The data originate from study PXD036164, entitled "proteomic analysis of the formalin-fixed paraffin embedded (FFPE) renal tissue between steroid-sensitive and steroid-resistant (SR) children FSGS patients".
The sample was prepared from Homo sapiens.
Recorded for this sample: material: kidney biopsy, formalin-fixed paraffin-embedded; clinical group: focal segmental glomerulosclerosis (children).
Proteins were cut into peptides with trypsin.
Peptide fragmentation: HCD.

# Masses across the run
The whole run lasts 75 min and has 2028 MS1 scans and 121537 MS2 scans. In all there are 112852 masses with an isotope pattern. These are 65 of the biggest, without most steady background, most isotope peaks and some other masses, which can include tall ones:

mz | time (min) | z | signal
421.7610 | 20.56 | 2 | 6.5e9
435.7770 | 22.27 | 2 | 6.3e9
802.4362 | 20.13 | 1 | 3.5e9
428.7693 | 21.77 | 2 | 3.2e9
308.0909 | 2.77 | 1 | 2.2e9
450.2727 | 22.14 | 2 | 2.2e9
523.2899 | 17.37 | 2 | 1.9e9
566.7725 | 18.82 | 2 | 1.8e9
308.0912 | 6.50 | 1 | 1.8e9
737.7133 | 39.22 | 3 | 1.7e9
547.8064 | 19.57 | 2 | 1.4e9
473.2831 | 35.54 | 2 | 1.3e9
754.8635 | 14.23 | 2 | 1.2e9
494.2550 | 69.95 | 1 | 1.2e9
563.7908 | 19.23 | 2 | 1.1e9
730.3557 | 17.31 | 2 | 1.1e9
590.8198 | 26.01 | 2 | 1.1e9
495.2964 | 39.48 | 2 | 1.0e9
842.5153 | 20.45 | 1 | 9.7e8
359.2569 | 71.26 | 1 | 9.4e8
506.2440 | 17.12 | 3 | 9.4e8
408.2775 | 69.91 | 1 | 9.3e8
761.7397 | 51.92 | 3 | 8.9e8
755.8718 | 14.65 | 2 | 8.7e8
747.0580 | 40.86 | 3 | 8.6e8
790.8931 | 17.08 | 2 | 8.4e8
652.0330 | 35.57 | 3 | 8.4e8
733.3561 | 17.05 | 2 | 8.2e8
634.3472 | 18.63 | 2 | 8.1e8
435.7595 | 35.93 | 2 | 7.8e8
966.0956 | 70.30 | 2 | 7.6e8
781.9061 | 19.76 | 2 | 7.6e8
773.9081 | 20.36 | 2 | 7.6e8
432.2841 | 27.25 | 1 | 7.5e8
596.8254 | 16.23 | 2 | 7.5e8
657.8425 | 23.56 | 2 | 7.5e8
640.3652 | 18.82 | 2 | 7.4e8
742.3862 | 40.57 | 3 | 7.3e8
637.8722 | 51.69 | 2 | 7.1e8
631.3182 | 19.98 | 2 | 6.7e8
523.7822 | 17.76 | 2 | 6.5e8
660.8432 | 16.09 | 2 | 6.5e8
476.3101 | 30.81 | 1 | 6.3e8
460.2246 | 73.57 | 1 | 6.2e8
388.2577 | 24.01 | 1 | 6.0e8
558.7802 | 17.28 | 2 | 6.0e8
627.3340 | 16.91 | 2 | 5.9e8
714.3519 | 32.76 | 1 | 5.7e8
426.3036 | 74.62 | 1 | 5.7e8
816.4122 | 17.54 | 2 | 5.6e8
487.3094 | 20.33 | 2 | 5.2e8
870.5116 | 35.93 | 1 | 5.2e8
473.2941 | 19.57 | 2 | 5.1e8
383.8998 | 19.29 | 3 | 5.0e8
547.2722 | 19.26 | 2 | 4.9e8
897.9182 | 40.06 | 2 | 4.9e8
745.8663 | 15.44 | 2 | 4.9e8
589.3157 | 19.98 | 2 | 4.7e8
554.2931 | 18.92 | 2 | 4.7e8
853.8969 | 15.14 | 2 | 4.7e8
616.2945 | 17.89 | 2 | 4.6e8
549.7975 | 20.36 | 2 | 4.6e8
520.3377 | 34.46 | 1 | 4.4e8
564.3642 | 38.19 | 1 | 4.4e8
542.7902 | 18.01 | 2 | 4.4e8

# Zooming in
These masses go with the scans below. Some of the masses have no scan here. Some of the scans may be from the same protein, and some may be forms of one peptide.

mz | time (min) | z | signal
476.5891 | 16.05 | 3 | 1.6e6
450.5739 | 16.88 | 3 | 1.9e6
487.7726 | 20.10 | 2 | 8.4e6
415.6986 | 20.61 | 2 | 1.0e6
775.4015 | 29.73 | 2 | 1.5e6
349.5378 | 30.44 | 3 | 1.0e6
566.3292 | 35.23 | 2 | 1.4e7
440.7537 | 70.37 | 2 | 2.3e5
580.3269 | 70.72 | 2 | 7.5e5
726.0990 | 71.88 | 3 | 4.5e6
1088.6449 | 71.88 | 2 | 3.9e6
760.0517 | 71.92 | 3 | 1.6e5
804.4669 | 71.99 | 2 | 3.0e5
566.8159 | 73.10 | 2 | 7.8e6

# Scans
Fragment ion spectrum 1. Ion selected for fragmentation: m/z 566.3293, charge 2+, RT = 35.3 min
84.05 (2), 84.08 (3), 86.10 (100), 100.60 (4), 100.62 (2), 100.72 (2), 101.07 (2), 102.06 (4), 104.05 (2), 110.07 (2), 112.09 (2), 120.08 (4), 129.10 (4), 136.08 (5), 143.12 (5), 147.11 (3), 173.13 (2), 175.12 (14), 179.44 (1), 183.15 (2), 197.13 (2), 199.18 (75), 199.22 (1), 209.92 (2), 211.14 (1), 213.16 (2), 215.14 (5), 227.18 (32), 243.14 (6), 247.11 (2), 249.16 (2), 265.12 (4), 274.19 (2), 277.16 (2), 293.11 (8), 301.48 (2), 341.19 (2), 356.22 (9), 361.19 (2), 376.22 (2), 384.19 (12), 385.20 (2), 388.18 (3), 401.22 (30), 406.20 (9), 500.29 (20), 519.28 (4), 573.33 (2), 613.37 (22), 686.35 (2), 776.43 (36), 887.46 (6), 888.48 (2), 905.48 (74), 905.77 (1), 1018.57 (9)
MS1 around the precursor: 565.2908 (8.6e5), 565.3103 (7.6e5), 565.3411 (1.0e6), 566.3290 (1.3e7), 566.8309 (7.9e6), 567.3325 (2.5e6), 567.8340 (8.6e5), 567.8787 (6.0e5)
Hits:
- IIEYLVPER	99%
Labelled peaks:
  84.05 Imm-E-H2O
  86.10 Imm-L/I
  102.06 Imm-E
  112.09 Imm-R-NH3
  136.08 Imm-Y
  175.12 y1
  197.13 internal VP
  199.18 a2
  213.16 internal LV
  215.14 internal IE-CO
  227.18 b2
  243.14 internal IE
  249.16 internal YL-CO
  277.16 internal YL
  356.22 b3
  376.22 internal YLV
  384.19 y3-NH3
  401.22 y3
  406.20 internal IEY
  500.29 y4
  519.28 b4
  613.37 y5
  776.43 y6
  887.46 y7-H2O
  905.48 y7
  1018.57 y8

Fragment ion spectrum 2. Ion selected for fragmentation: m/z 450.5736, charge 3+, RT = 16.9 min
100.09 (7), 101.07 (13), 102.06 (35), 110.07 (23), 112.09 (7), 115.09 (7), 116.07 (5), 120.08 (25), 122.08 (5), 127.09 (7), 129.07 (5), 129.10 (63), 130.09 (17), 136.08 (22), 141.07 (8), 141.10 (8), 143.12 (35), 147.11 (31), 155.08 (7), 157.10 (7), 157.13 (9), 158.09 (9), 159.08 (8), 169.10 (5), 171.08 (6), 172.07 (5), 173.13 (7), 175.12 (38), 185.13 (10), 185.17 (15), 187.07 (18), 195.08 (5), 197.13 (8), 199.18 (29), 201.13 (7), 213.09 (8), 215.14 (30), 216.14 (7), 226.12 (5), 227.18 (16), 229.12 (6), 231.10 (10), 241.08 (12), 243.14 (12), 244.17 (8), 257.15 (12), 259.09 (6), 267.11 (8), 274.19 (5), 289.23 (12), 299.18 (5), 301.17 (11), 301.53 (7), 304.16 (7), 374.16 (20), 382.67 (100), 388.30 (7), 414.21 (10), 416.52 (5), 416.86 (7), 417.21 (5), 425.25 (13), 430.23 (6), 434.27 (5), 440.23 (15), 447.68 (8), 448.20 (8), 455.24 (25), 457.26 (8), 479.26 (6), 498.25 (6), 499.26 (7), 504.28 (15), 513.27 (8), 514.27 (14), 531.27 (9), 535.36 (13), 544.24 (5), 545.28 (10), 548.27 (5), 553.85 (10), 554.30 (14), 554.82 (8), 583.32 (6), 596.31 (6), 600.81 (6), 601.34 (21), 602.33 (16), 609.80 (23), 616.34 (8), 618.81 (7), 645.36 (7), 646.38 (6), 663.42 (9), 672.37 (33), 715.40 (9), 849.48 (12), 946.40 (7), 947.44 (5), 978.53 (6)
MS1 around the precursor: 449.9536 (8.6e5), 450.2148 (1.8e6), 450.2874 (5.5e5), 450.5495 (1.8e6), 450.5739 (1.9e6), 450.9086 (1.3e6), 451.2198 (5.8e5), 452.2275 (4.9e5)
Hits:
- LEEEGEQFVK[Methyl]K	90%
Labelled peaks:
  101.07 Imm-Q
  102.06 Imm-E
  120.08 Imm-F
  129.10 y1-H2O
  130.09 y1-NH3
  147.11 y1
  215.14 a2
  243.14 b2
  289.23 y2
  388.30 y3
  425.25 y7 2+
  535.36 y4
  545.28 y9-H2O 2+
  609.80 y10-H2O 2+
  618.81 y10 2+
  646.38 y5-NH3
  663.42 y5
  849.48 y7
  978.53 y8

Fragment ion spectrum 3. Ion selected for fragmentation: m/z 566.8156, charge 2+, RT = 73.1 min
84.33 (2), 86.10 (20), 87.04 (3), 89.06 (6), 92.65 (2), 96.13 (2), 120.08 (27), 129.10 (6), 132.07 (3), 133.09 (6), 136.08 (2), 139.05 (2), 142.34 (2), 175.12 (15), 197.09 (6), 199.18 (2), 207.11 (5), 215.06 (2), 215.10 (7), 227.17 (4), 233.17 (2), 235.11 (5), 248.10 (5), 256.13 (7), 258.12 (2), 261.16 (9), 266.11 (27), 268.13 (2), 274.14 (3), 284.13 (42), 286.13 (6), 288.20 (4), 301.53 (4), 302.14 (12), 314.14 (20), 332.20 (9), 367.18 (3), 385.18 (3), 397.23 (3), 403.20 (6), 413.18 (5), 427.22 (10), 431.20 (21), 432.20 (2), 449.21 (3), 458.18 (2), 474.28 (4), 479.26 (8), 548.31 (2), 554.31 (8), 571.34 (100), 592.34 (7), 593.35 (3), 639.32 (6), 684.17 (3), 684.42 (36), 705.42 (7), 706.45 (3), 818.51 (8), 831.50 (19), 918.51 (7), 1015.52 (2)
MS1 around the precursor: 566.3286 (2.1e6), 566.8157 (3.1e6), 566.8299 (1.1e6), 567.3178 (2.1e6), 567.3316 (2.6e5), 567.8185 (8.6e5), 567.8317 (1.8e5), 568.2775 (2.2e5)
Hits:
- [Formyl]-VSSFLPWIR	90%
Labelled peaks:
  86.10 Imm-L/I
  120.08 Imm-F
  175.12 y1
  197.09 b2-H2O
  207.11 internal SF-CO
  215.10 b2
  233.17 internal FL-CO
  235.11 internal SF
  261.16 internal FL
  274.14 a3
  284.13 b3-H2O
  288.20 y2
  302.14 b3
  397.23 internal LPW
  431.20 b4-H2O
  449.21 b4
  474.28 y3
  554.31 y4-NH3
  571.34 y4
  684.42 y5
  831.50 y6
  918.51 y7

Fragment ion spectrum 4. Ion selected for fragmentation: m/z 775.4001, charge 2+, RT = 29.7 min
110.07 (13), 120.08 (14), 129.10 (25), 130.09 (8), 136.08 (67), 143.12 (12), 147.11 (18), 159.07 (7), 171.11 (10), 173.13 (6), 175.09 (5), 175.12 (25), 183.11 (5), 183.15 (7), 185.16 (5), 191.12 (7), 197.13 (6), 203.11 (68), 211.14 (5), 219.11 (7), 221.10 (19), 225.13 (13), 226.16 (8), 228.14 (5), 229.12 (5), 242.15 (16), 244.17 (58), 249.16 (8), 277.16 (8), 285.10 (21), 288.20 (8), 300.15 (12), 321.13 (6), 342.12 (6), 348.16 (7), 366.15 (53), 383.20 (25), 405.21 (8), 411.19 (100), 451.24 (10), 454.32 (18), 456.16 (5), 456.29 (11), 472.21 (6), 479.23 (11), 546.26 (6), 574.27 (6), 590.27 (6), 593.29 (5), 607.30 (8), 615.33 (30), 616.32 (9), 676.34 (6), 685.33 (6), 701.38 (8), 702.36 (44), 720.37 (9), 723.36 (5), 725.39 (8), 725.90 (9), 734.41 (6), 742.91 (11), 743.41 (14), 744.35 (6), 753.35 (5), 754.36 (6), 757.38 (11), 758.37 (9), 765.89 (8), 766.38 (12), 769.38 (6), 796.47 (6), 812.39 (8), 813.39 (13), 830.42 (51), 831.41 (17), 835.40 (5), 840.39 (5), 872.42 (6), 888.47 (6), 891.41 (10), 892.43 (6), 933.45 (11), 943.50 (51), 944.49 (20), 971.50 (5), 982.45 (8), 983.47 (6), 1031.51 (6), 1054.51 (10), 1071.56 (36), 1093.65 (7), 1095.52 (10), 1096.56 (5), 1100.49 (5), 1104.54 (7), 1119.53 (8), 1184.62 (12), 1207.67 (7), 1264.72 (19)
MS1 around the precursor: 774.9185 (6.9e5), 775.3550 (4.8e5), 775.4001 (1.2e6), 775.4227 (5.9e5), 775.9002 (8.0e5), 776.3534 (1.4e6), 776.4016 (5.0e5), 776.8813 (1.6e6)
Hits:
- MAYLQIQSPAGQSR	99%
Labelled peaks:
  136.08 Imm-Y
  175.09 a2
  175.12 y1
  366.15 b3
  405.21 internal YLQ
  479.23 b4
  590.27 b5-NH3
  607.30 b5
  615.33 y6
  685.33 y7-NH3
  702.36 y7
  720.37 b6
  766.38 p-H2O 2+
  812.39 y8-H2O
  813.39 y8-NH3
  830.42 y8
  831.41 b7-NH3
  943.50 y9
  1071.56 y10

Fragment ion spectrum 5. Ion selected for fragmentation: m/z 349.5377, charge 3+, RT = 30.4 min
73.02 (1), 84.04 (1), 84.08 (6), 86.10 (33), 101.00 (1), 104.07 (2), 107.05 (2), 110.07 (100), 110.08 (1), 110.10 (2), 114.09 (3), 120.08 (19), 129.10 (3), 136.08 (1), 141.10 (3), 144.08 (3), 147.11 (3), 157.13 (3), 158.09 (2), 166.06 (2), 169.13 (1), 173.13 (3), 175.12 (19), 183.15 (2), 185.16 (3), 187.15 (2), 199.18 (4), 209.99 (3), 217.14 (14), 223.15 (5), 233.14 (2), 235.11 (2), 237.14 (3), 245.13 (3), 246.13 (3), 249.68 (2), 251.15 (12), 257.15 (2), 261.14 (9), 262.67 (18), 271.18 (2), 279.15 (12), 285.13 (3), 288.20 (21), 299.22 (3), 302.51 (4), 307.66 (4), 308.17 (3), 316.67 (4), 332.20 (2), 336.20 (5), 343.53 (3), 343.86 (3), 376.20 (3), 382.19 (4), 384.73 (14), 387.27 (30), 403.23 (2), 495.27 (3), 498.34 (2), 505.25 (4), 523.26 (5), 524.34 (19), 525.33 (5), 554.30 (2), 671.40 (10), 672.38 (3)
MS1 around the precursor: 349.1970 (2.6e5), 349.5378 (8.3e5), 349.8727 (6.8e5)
Hits:
- [Formyl]-LHPFHVIR	85%
Labelled peaks:
  86.10 Imm-L/I
  110.07 Imm-H
  114.09 a1
  120.08 Imm-F
  158.09 y1-NH3
  175.12 y1
  217.14 internal PF-CO
  237.14 internal HV
  245.13 internal PF
  251.15 a2
  261.14 b2-H2O
  262.67 y4 2+
  271.18 y2-NH3
  279.15 b2
  285.13 internal FH
  288.20 y2
  302.51 y7 3+
  336.20 y5 2+
  343.53 p-H2O 3+
  343.86 p-NH3 3+
  376.20 b3
  382.19 internal HPF
  384.73 y6 2+
  387.27 y3
  495.27 a4
  505.25 b4-H2O
  523.26 b4
  524.34 y4
  671.40 y5

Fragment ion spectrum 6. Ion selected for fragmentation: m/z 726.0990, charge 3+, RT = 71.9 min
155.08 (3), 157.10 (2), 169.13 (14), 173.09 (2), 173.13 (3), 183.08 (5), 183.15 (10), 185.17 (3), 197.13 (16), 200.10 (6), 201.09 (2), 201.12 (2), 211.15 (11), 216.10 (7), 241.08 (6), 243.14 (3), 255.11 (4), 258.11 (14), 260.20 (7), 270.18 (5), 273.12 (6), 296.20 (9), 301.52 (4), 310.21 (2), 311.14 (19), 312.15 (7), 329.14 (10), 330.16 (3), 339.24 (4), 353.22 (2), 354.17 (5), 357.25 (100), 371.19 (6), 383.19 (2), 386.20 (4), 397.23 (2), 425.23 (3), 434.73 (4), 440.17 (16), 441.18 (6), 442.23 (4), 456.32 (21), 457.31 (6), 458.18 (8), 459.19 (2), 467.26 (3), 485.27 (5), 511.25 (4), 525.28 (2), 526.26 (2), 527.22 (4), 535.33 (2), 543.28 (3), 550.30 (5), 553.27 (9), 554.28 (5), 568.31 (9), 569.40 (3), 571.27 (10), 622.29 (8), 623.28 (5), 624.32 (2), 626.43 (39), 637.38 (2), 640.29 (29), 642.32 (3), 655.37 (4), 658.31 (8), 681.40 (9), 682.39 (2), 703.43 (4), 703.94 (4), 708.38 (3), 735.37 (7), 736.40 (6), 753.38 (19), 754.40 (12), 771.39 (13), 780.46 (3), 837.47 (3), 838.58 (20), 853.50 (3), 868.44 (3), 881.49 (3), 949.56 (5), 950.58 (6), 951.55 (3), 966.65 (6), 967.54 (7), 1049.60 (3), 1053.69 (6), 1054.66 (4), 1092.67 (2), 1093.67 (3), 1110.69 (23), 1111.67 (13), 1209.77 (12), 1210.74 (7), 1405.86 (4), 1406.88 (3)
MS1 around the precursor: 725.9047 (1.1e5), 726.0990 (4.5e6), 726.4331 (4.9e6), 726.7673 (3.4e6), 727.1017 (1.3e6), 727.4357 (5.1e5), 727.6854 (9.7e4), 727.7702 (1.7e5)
Hits:
- EAQELSLPVVGSQLVGLVPLK	99%
Labelled peaks:
  157.10 internal VG
  169.13 internal PV-CO
  173.09 a2
  173.13 internal LS-CO
  183.08 b2-H2O
  183.15 internal LP-CO
  197.13 internal PV
  200.10 internal AQ
  201.09 b2
  201.12 internal LS
  211.15 internal LP
  216.10 internal SQ
  255.11 internal GSQ-H2O
  258.11 internal QE
  260.20 y2
  270.18 internal LVG
  273.12 internal GSQ
  296.20 internal PVV
  310.21 internal LPV
  311.14 b3-H2O
  329.14 b3
  339.24 y3-H2O
  353.22 internal PVVG
  357.25 y3
  371.19 internal QEL
  386.20 internal GSQL
  440.17 b4-H2O
  442.23 internal AQEL
  456.32 y4
  458.18 b4
  553.27 b5-H2O
  568.31 internal PVVGSQ
  569.40 y5
  571.27 b5
  626.43 y6
  640.29 b6-H2O
  658.31 b6
  753.38 b7-H2O
  771.39 b7
  838.58 y8
  868.44 b8
  966.65 y9
  1092.67 y11-H2O
  1093.67 y11-NH3
  1110.69 y11
  1209.77 y12
  1405.86 y14

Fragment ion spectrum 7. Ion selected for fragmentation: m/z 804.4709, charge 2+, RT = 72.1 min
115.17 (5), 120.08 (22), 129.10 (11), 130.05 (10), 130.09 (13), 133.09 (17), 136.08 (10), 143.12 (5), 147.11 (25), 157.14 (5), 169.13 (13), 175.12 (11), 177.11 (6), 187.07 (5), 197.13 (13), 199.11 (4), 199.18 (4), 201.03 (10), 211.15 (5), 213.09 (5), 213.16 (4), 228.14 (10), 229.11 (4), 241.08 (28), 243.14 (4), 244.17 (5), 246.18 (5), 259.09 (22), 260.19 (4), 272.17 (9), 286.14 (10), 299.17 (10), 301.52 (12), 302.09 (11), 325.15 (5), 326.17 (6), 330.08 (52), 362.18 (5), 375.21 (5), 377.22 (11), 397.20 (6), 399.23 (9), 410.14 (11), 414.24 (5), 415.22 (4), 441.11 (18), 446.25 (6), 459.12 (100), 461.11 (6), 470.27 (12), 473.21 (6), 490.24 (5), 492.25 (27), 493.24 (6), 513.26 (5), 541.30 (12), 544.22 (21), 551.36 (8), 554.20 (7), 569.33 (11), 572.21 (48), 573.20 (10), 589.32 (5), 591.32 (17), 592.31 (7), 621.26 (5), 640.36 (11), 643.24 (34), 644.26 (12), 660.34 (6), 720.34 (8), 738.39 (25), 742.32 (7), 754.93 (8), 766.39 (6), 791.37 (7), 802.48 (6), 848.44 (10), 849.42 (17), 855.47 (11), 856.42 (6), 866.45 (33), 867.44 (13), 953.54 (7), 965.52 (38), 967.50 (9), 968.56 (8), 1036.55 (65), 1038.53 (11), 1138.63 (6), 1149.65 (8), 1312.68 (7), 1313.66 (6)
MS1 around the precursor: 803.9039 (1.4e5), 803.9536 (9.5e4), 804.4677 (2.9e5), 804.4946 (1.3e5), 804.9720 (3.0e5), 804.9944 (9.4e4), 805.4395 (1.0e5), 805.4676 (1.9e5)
Hits:
- [Formyl]-TGVLAAVLASQPSIPR	40%
Labelled peaks:
  130.05 b1
  175.12 y1
  187.07 b2
  272.17 y2
  286.14 b3
  399.23 b4
  470.27 b5
  541.30 b6
  640.36 b7
  855.47 y8
  968.56 y9

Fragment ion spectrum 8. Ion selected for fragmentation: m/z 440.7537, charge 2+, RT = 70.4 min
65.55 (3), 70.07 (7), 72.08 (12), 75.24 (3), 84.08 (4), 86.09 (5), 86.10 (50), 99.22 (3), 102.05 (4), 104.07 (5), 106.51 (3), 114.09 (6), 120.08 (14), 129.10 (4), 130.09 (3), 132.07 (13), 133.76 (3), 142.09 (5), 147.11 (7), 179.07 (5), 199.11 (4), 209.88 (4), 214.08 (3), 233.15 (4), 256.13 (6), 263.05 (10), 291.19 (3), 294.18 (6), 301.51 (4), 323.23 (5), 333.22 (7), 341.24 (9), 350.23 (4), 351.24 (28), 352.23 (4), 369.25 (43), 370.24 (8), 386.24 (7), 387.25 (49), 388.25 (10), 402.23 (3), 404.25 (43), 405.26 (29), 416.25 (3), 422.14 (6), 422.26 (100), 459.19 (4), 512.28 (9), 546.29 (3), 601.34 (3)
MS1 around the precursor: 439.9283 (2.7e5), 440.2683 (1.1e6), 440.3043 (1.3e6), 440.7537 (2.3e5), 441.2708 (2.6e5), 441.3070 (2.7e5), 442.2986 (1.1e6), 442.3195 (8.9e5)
Hits:
- [Formyl]-IGGIFAFK	65%
Labelled peaks:
  84.08 Imm-K-NH3
  86.10 Imm-L/I
  114.09 a1
  120.08 Imm-F
  129.10 y1-H2O
  130.09 y1-NH3
  142.09 b1
  147.11 y1
  199.11 b2
  256.13 b3
  294.18 y2
  512.28 y4

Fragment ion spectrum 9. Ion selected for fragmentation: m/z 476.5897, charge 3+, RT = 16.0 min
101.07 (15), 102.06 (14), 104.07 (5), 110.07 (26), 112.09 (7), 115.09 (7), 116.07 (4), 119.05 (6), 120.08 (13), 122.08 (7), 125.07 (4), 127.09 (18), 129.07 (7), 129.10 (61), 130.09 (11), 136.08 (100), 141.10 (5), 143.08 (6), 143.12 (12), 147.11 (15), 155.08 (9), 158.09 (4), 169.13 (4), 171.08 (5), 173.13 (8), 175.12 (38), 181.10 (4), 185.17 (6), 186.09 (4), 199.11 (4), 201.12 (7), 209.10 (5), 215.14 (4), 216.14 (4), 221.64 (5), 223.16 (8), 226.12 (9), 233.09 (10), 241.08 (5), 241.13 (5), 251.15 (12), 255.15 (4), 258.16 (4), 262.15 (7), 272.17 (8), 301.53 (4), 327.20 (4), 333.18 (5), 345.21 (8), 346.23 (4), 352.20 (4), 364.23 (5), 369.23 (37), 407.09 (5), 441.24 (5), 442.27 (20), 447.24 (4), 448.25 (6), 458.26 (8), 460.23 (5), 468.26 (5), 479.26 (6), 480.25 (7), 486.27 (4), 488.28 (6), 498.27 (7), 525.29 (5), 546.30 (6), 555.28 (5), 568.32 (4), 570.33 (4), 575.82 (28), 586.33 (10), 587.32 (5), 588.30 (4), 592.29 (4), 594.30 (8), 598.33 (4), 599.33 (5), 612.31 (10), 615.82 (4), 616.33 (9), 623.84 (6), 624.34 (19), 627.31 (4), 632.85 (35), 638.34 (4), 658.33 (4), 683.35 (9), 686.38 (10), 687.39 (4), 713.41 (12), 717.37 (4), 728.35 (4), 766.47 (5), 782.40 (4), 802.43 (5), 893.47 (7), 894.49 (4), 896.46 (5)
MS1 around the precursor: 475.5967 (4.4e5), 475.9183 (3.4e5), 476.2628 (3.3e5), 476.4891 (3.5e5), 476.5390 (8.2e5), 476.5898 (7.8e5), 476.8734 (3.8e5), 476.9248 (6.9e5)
Hits:
- YNTRPLGQEPPR	99%
Labelled peaks:
  101.07 Imm-Q
  102.06 Imm-E
  136.08 Imm-Y
  158.09 y1-NH3
  175.12 y1
  255.15 y2-NH3
  272.17 y2
  333.18 y6-H2O 2+
  352.20 y3-NH3
  369.23 y3
  447.24 y8 2+
  480.25 y4-H2O
  498.27 y4
  525.29 y9 2+
  575.82 y10 2+
  623.84 y11-H2O 2+
  624.34 y11-NH3 2+
  627.31 b11 2+
  632.85 y11 2+
  683.35 y6
  802.43 b7
  893.47 y8

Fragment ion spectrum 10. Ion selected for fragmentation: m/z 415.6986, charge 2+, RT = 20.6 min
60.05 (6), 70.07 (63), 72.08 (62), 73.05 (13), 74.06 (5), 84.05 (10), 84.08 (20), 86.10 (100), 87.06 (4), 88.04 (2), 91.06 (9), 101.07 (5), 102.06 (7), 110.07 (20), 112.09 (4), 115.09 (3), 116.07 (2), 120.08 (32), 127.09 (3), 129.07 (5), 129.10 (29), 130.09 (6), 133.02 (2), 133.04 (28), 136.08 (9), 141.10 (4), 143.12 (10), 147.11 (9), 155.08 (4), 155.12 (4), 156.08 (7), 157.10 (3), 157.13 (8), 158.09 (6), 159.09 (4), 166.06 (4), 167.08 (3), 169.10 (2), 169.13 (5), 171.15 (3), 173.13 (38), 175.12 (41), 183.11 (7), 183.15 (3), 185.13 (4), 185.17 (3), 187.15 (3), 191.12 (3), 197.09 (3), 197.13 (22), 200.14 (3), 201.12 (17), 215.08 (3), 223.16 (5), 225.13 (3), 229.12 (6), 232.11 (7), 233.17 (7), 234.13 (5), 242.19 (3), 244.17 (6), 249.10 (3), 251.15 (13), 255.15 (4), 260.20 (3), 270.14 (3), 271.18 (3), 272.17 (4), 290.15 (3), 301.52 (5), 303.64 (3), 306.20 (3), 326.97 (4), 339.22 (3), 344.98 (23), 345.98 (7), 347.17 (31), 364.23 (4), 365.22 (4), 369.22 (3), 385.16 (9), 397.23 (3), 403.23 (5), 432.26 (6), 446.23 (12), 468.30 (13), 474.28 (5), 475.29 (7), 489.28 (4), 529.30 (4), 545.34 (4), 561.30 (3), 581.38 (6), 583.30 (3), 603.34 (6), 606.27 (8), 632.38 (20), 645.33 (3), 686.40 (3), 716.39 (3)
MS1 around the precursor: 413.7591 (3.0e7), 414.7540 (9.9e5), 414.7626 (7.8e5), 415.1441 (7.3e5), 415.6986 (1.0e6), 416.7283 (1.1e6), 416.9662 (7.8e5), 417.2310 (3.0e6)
Hits:
- [Gln->pyro-Glu]-QIC[Carbamidomethyl]VGDR	98%
Labelled peaks:
  72.08 Imm-V
  84.05 a1
  86.10 Imm-L/I
  88.04 Imm-D
  101.07 Imm-Q
  112.09 Imm-R-NH3
  133.04 Imm-C(cam)
  158.09 y1-NH3
  175.12 y1
  197.13 a2
  225.13 b2
  290.15 y2
  303.64 y5 2+
  347.17 y3
  385.16 b3
  606.27 y5

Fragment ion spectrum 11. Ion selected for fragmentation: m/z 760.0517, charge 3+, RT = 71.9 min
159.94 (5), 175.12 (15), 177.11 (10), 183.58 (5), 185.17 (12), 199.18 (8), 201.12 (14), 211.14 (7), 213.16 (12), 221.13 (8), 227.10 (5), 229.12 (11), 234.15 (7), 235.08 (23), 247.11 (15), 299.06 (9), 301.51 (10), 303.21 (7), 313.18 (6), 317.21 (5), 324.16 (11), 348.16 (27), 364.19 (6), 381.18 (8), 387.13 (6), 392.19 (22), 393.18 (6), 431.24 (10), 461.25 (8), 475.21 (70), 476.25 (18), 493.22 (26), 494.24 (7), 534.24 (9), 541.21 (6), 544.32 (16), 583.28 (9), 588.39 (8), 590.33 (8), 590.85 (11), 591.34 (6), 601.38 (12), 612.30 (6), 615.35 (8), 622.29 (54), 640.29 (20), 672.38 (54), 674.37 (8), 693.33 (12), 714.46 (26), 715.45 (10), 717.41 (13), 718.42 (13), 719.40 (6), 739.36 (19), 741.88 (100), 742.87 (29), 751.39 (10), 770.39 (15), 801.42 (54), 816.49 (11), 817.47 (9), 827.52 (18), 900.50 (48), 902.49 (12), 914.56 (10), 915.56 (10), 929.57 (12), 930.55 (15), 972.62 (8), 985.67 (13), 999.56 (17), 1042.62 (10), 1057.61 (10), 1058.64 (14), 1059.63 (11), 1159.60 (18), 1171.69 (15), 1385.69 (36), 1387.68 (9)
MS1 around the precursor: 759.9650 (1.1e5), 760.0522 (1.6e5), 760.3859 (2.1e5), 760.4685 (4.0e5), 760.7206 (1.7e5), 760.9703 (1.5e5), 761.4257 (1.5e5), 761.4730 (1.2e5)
Hits:
- [Formyl]-TVYTFVGPPEC[Carbamidomethyl]VVEGALNAAR	65%
- TVYT[Formyl]FVGPPEC[Carbamidomethyl]VVEGALNAAR	5%
Labelled peaks (top candidate):
  175.12 y1
  201.12 a2
  227.10 internal PE
  229.12 b2
  364.19 a3
  381.18 internal GPPE
  392.19 b3
  431.24 y4
  475.21 b4-H2O
  493.22 b4
  544.32 y5
  615.35 y6
  622.29 b5-H2O
  640.29 b5
  672.38 y7
  739.36 b6
  741.88 y14 2+
  770.39 y15 2+
  801.42 y8
  900.50 y9
  999.56 y10
  1159.60 y11
  1385.69 y13

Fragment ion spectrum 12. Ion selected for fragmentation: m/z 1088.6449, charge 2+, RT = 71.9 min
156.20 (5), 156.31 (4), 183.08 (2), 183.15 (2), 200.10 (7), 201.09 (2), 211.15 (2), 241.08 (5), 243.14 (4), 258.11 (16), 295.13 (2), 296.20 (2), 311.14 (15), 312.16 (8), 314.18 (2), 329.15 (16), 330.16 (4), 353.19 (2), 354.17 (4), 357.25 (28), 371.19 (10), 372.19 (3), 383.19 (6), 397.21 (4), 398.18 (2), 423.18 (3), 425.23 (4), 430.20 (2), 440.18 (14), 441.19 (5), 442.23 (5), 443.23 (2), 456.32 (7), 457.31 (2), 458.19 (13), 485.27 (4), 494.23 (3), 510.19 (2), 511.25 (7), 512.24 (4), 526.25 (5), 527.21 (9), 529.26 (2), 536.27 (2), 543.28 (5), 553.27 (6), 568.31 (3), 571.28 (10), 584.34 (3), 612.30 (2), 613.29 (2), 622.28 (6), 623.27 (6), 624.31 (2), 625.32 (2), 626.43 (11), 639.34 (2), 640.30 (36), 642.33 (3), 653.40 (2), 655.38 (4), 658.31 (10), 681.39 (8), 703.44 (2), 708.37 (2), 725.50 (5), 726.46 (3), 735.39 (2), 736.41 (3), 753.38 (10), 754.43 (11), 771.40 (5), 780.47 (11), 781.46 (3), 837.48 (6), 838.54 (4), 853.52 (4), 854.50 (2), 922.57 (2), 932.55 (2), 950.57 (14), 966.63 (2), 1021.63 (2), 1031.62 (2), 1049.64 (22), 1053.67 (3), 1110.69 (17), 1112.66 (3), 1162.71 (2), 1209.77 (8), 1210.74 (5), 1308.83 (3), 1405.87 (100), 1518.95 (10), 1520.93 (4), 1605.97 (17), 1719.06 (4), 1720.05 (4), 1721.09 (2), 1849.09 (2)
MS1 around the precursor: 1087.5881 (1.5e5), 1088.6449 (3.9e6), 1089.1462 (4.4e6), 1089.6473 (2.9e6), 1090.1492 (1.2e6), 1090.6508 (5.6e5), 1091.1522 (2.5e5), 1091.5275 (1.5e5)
Same neutral mass as scan 6, at another charge and at about the same time. Recurring here: that scan's b7, y3, y4, y6, y9, y11, y12 and y14.
Hits:
- EAQELSLPVVGSQLVGLVPLK	99%
Labelled peaks:
  183.08 b2-H2O
  183.15 internal LP-CO
  200.10 internal AQ
  201.09 b2
  211.15 internal LP
  243.14 internal EL
  258.11 internal QE
  296.20 internal PVV
  311.14 b3-H2O
  329.15 b3
  357.25 y3
  371.19 internal QEL
  372.19 internal VGSQ
  430.20 a4
  440.18 b4-H2O
  442.23 internal AQEL
  456.32 y4
  458.19 b4
  543.28 a5
  553.27 b5-H2O
  568.31 internal PVVGSQ
  571.28 b5
  626.43 y6
  640.30 b6-H2O
  658.31 b6
  703.44 y14 2+
  725.50 y7
  753.38 b7-H2O
  771.40 b7
  966.63 y9
  1053.67 y10
  1110.69 y11
  1209.77 y12
  1308.83 y13
  1405.87 y14
  1518.95 y15
  1605.97 y16
  1719.06 y17
  1720.05 y17 13C

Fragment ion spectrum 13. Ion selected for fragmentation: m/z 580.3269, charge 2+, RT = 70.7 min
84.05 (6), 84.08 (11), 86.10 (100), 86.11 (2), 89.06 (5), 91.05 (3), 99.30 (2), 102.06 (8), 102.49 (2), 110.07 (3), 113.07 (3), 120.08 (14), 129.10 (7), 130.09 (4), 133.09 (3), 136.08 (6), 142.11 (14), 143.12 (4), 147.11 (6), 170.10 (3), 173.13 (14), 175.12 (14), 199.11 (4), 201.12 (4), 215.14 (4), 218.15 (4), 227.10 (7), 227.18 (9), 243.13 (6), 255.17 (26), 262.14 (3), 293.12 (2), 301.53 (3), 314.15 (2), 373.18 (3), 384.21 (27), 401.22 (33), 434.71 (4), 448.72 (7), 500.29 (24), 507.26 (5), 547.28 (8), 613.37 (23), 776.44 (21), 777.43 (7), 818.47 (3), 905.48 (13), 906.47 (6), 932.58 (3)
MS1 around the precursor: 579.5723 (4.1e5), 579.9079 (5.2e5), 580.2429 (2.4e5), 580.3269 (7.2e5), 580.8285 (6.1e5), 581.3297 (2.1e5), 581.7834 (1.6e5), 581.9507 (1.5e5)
Relative to scan 1, this peptide measures about 28.00 Da heavier. Shared peaks include that scan's y1, y3, y4, y5, y6 and y7. Moved by the same mass: that scan's b2 to 255.17, b3 to 384.21, b4 to 547.28.
Hits:
- [Formyl]-IIEYLVPER	90%
Labelled peaks:
  84.05 Imm-E-H2O
  86.10 Imm-L/I
  102.06 Imm-E
  136.08 Imm-Y
  175.12 y1
  199.11 internal PE-CO
  215.14 internal IE-CO
  227.10 internal PE
  227.18 a2
  243.13 internal IE
  255.17 b2
  293.12 internal EY
  384.21 b3
  401.22 y3
  500.29 y4
  547.28 b4
  613.37 y5
  776.44 y6
  905.48 y7

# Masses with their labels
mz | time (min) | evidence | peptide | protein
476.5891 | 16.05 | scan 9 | YNTRPLGQEPPR | LTBP4
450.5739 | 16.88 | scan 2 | LEEEGEQFVK[Methyl]K | SCP2
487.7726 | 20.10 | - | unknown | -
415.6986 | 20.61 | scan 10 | [Gln->pyro-Glu]-QIC[Carbamidomethyl]VGDR | CTSG
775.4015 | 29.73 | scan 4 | MAYLQIQSPAGQSR | CTSG
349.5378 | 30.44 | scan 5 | [Formyl]-LHPFHVIR | RPL10 (or a close relative)
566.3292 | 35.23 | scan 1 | IIEYLVPER | FTCD
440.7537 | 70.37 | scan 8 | [Formyl]-IGGIFAFK (uncertain) | SCP2, if the peptide is right
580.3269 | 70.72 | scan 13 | [Formyl]-IIEYLVPER | FTCD
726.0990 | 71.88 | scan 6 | EAQELSLPVVGSQLVGLVPLK | FTCD
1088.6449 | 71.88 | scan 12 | EAQELSLPVVGSQLVGLVPLK | FTCD
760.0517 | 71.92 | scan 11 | [Formyl]-TVYTFVGPPEC[Carbamidomethyl]VVEGALNAAR (uncertain) | FTCD, if the peptide is right
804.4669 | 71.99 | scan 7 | [Formyl]-TGVLAAVLASQPSIPR (only a guess) | REPS1, if the peptide is right
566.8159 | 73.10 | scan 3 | [Formyl]-VSSFLPWIR | CTSG

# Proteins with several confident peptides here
- Scans 1, 6, 12 and 13: 2 peptides of Formimidoyltransferase-cyclodeaminase (FTCD, O95954). These scans cover residues 256-276 and 321-329 of its 541 residues. Scan 11 may belong here too.
- Scans 3, 4 and 10: 3 peptides of Cathepsin G (CTSG, P08311). These scans cover residues 35-48, 184-190 and 231-239 of its 255 residues.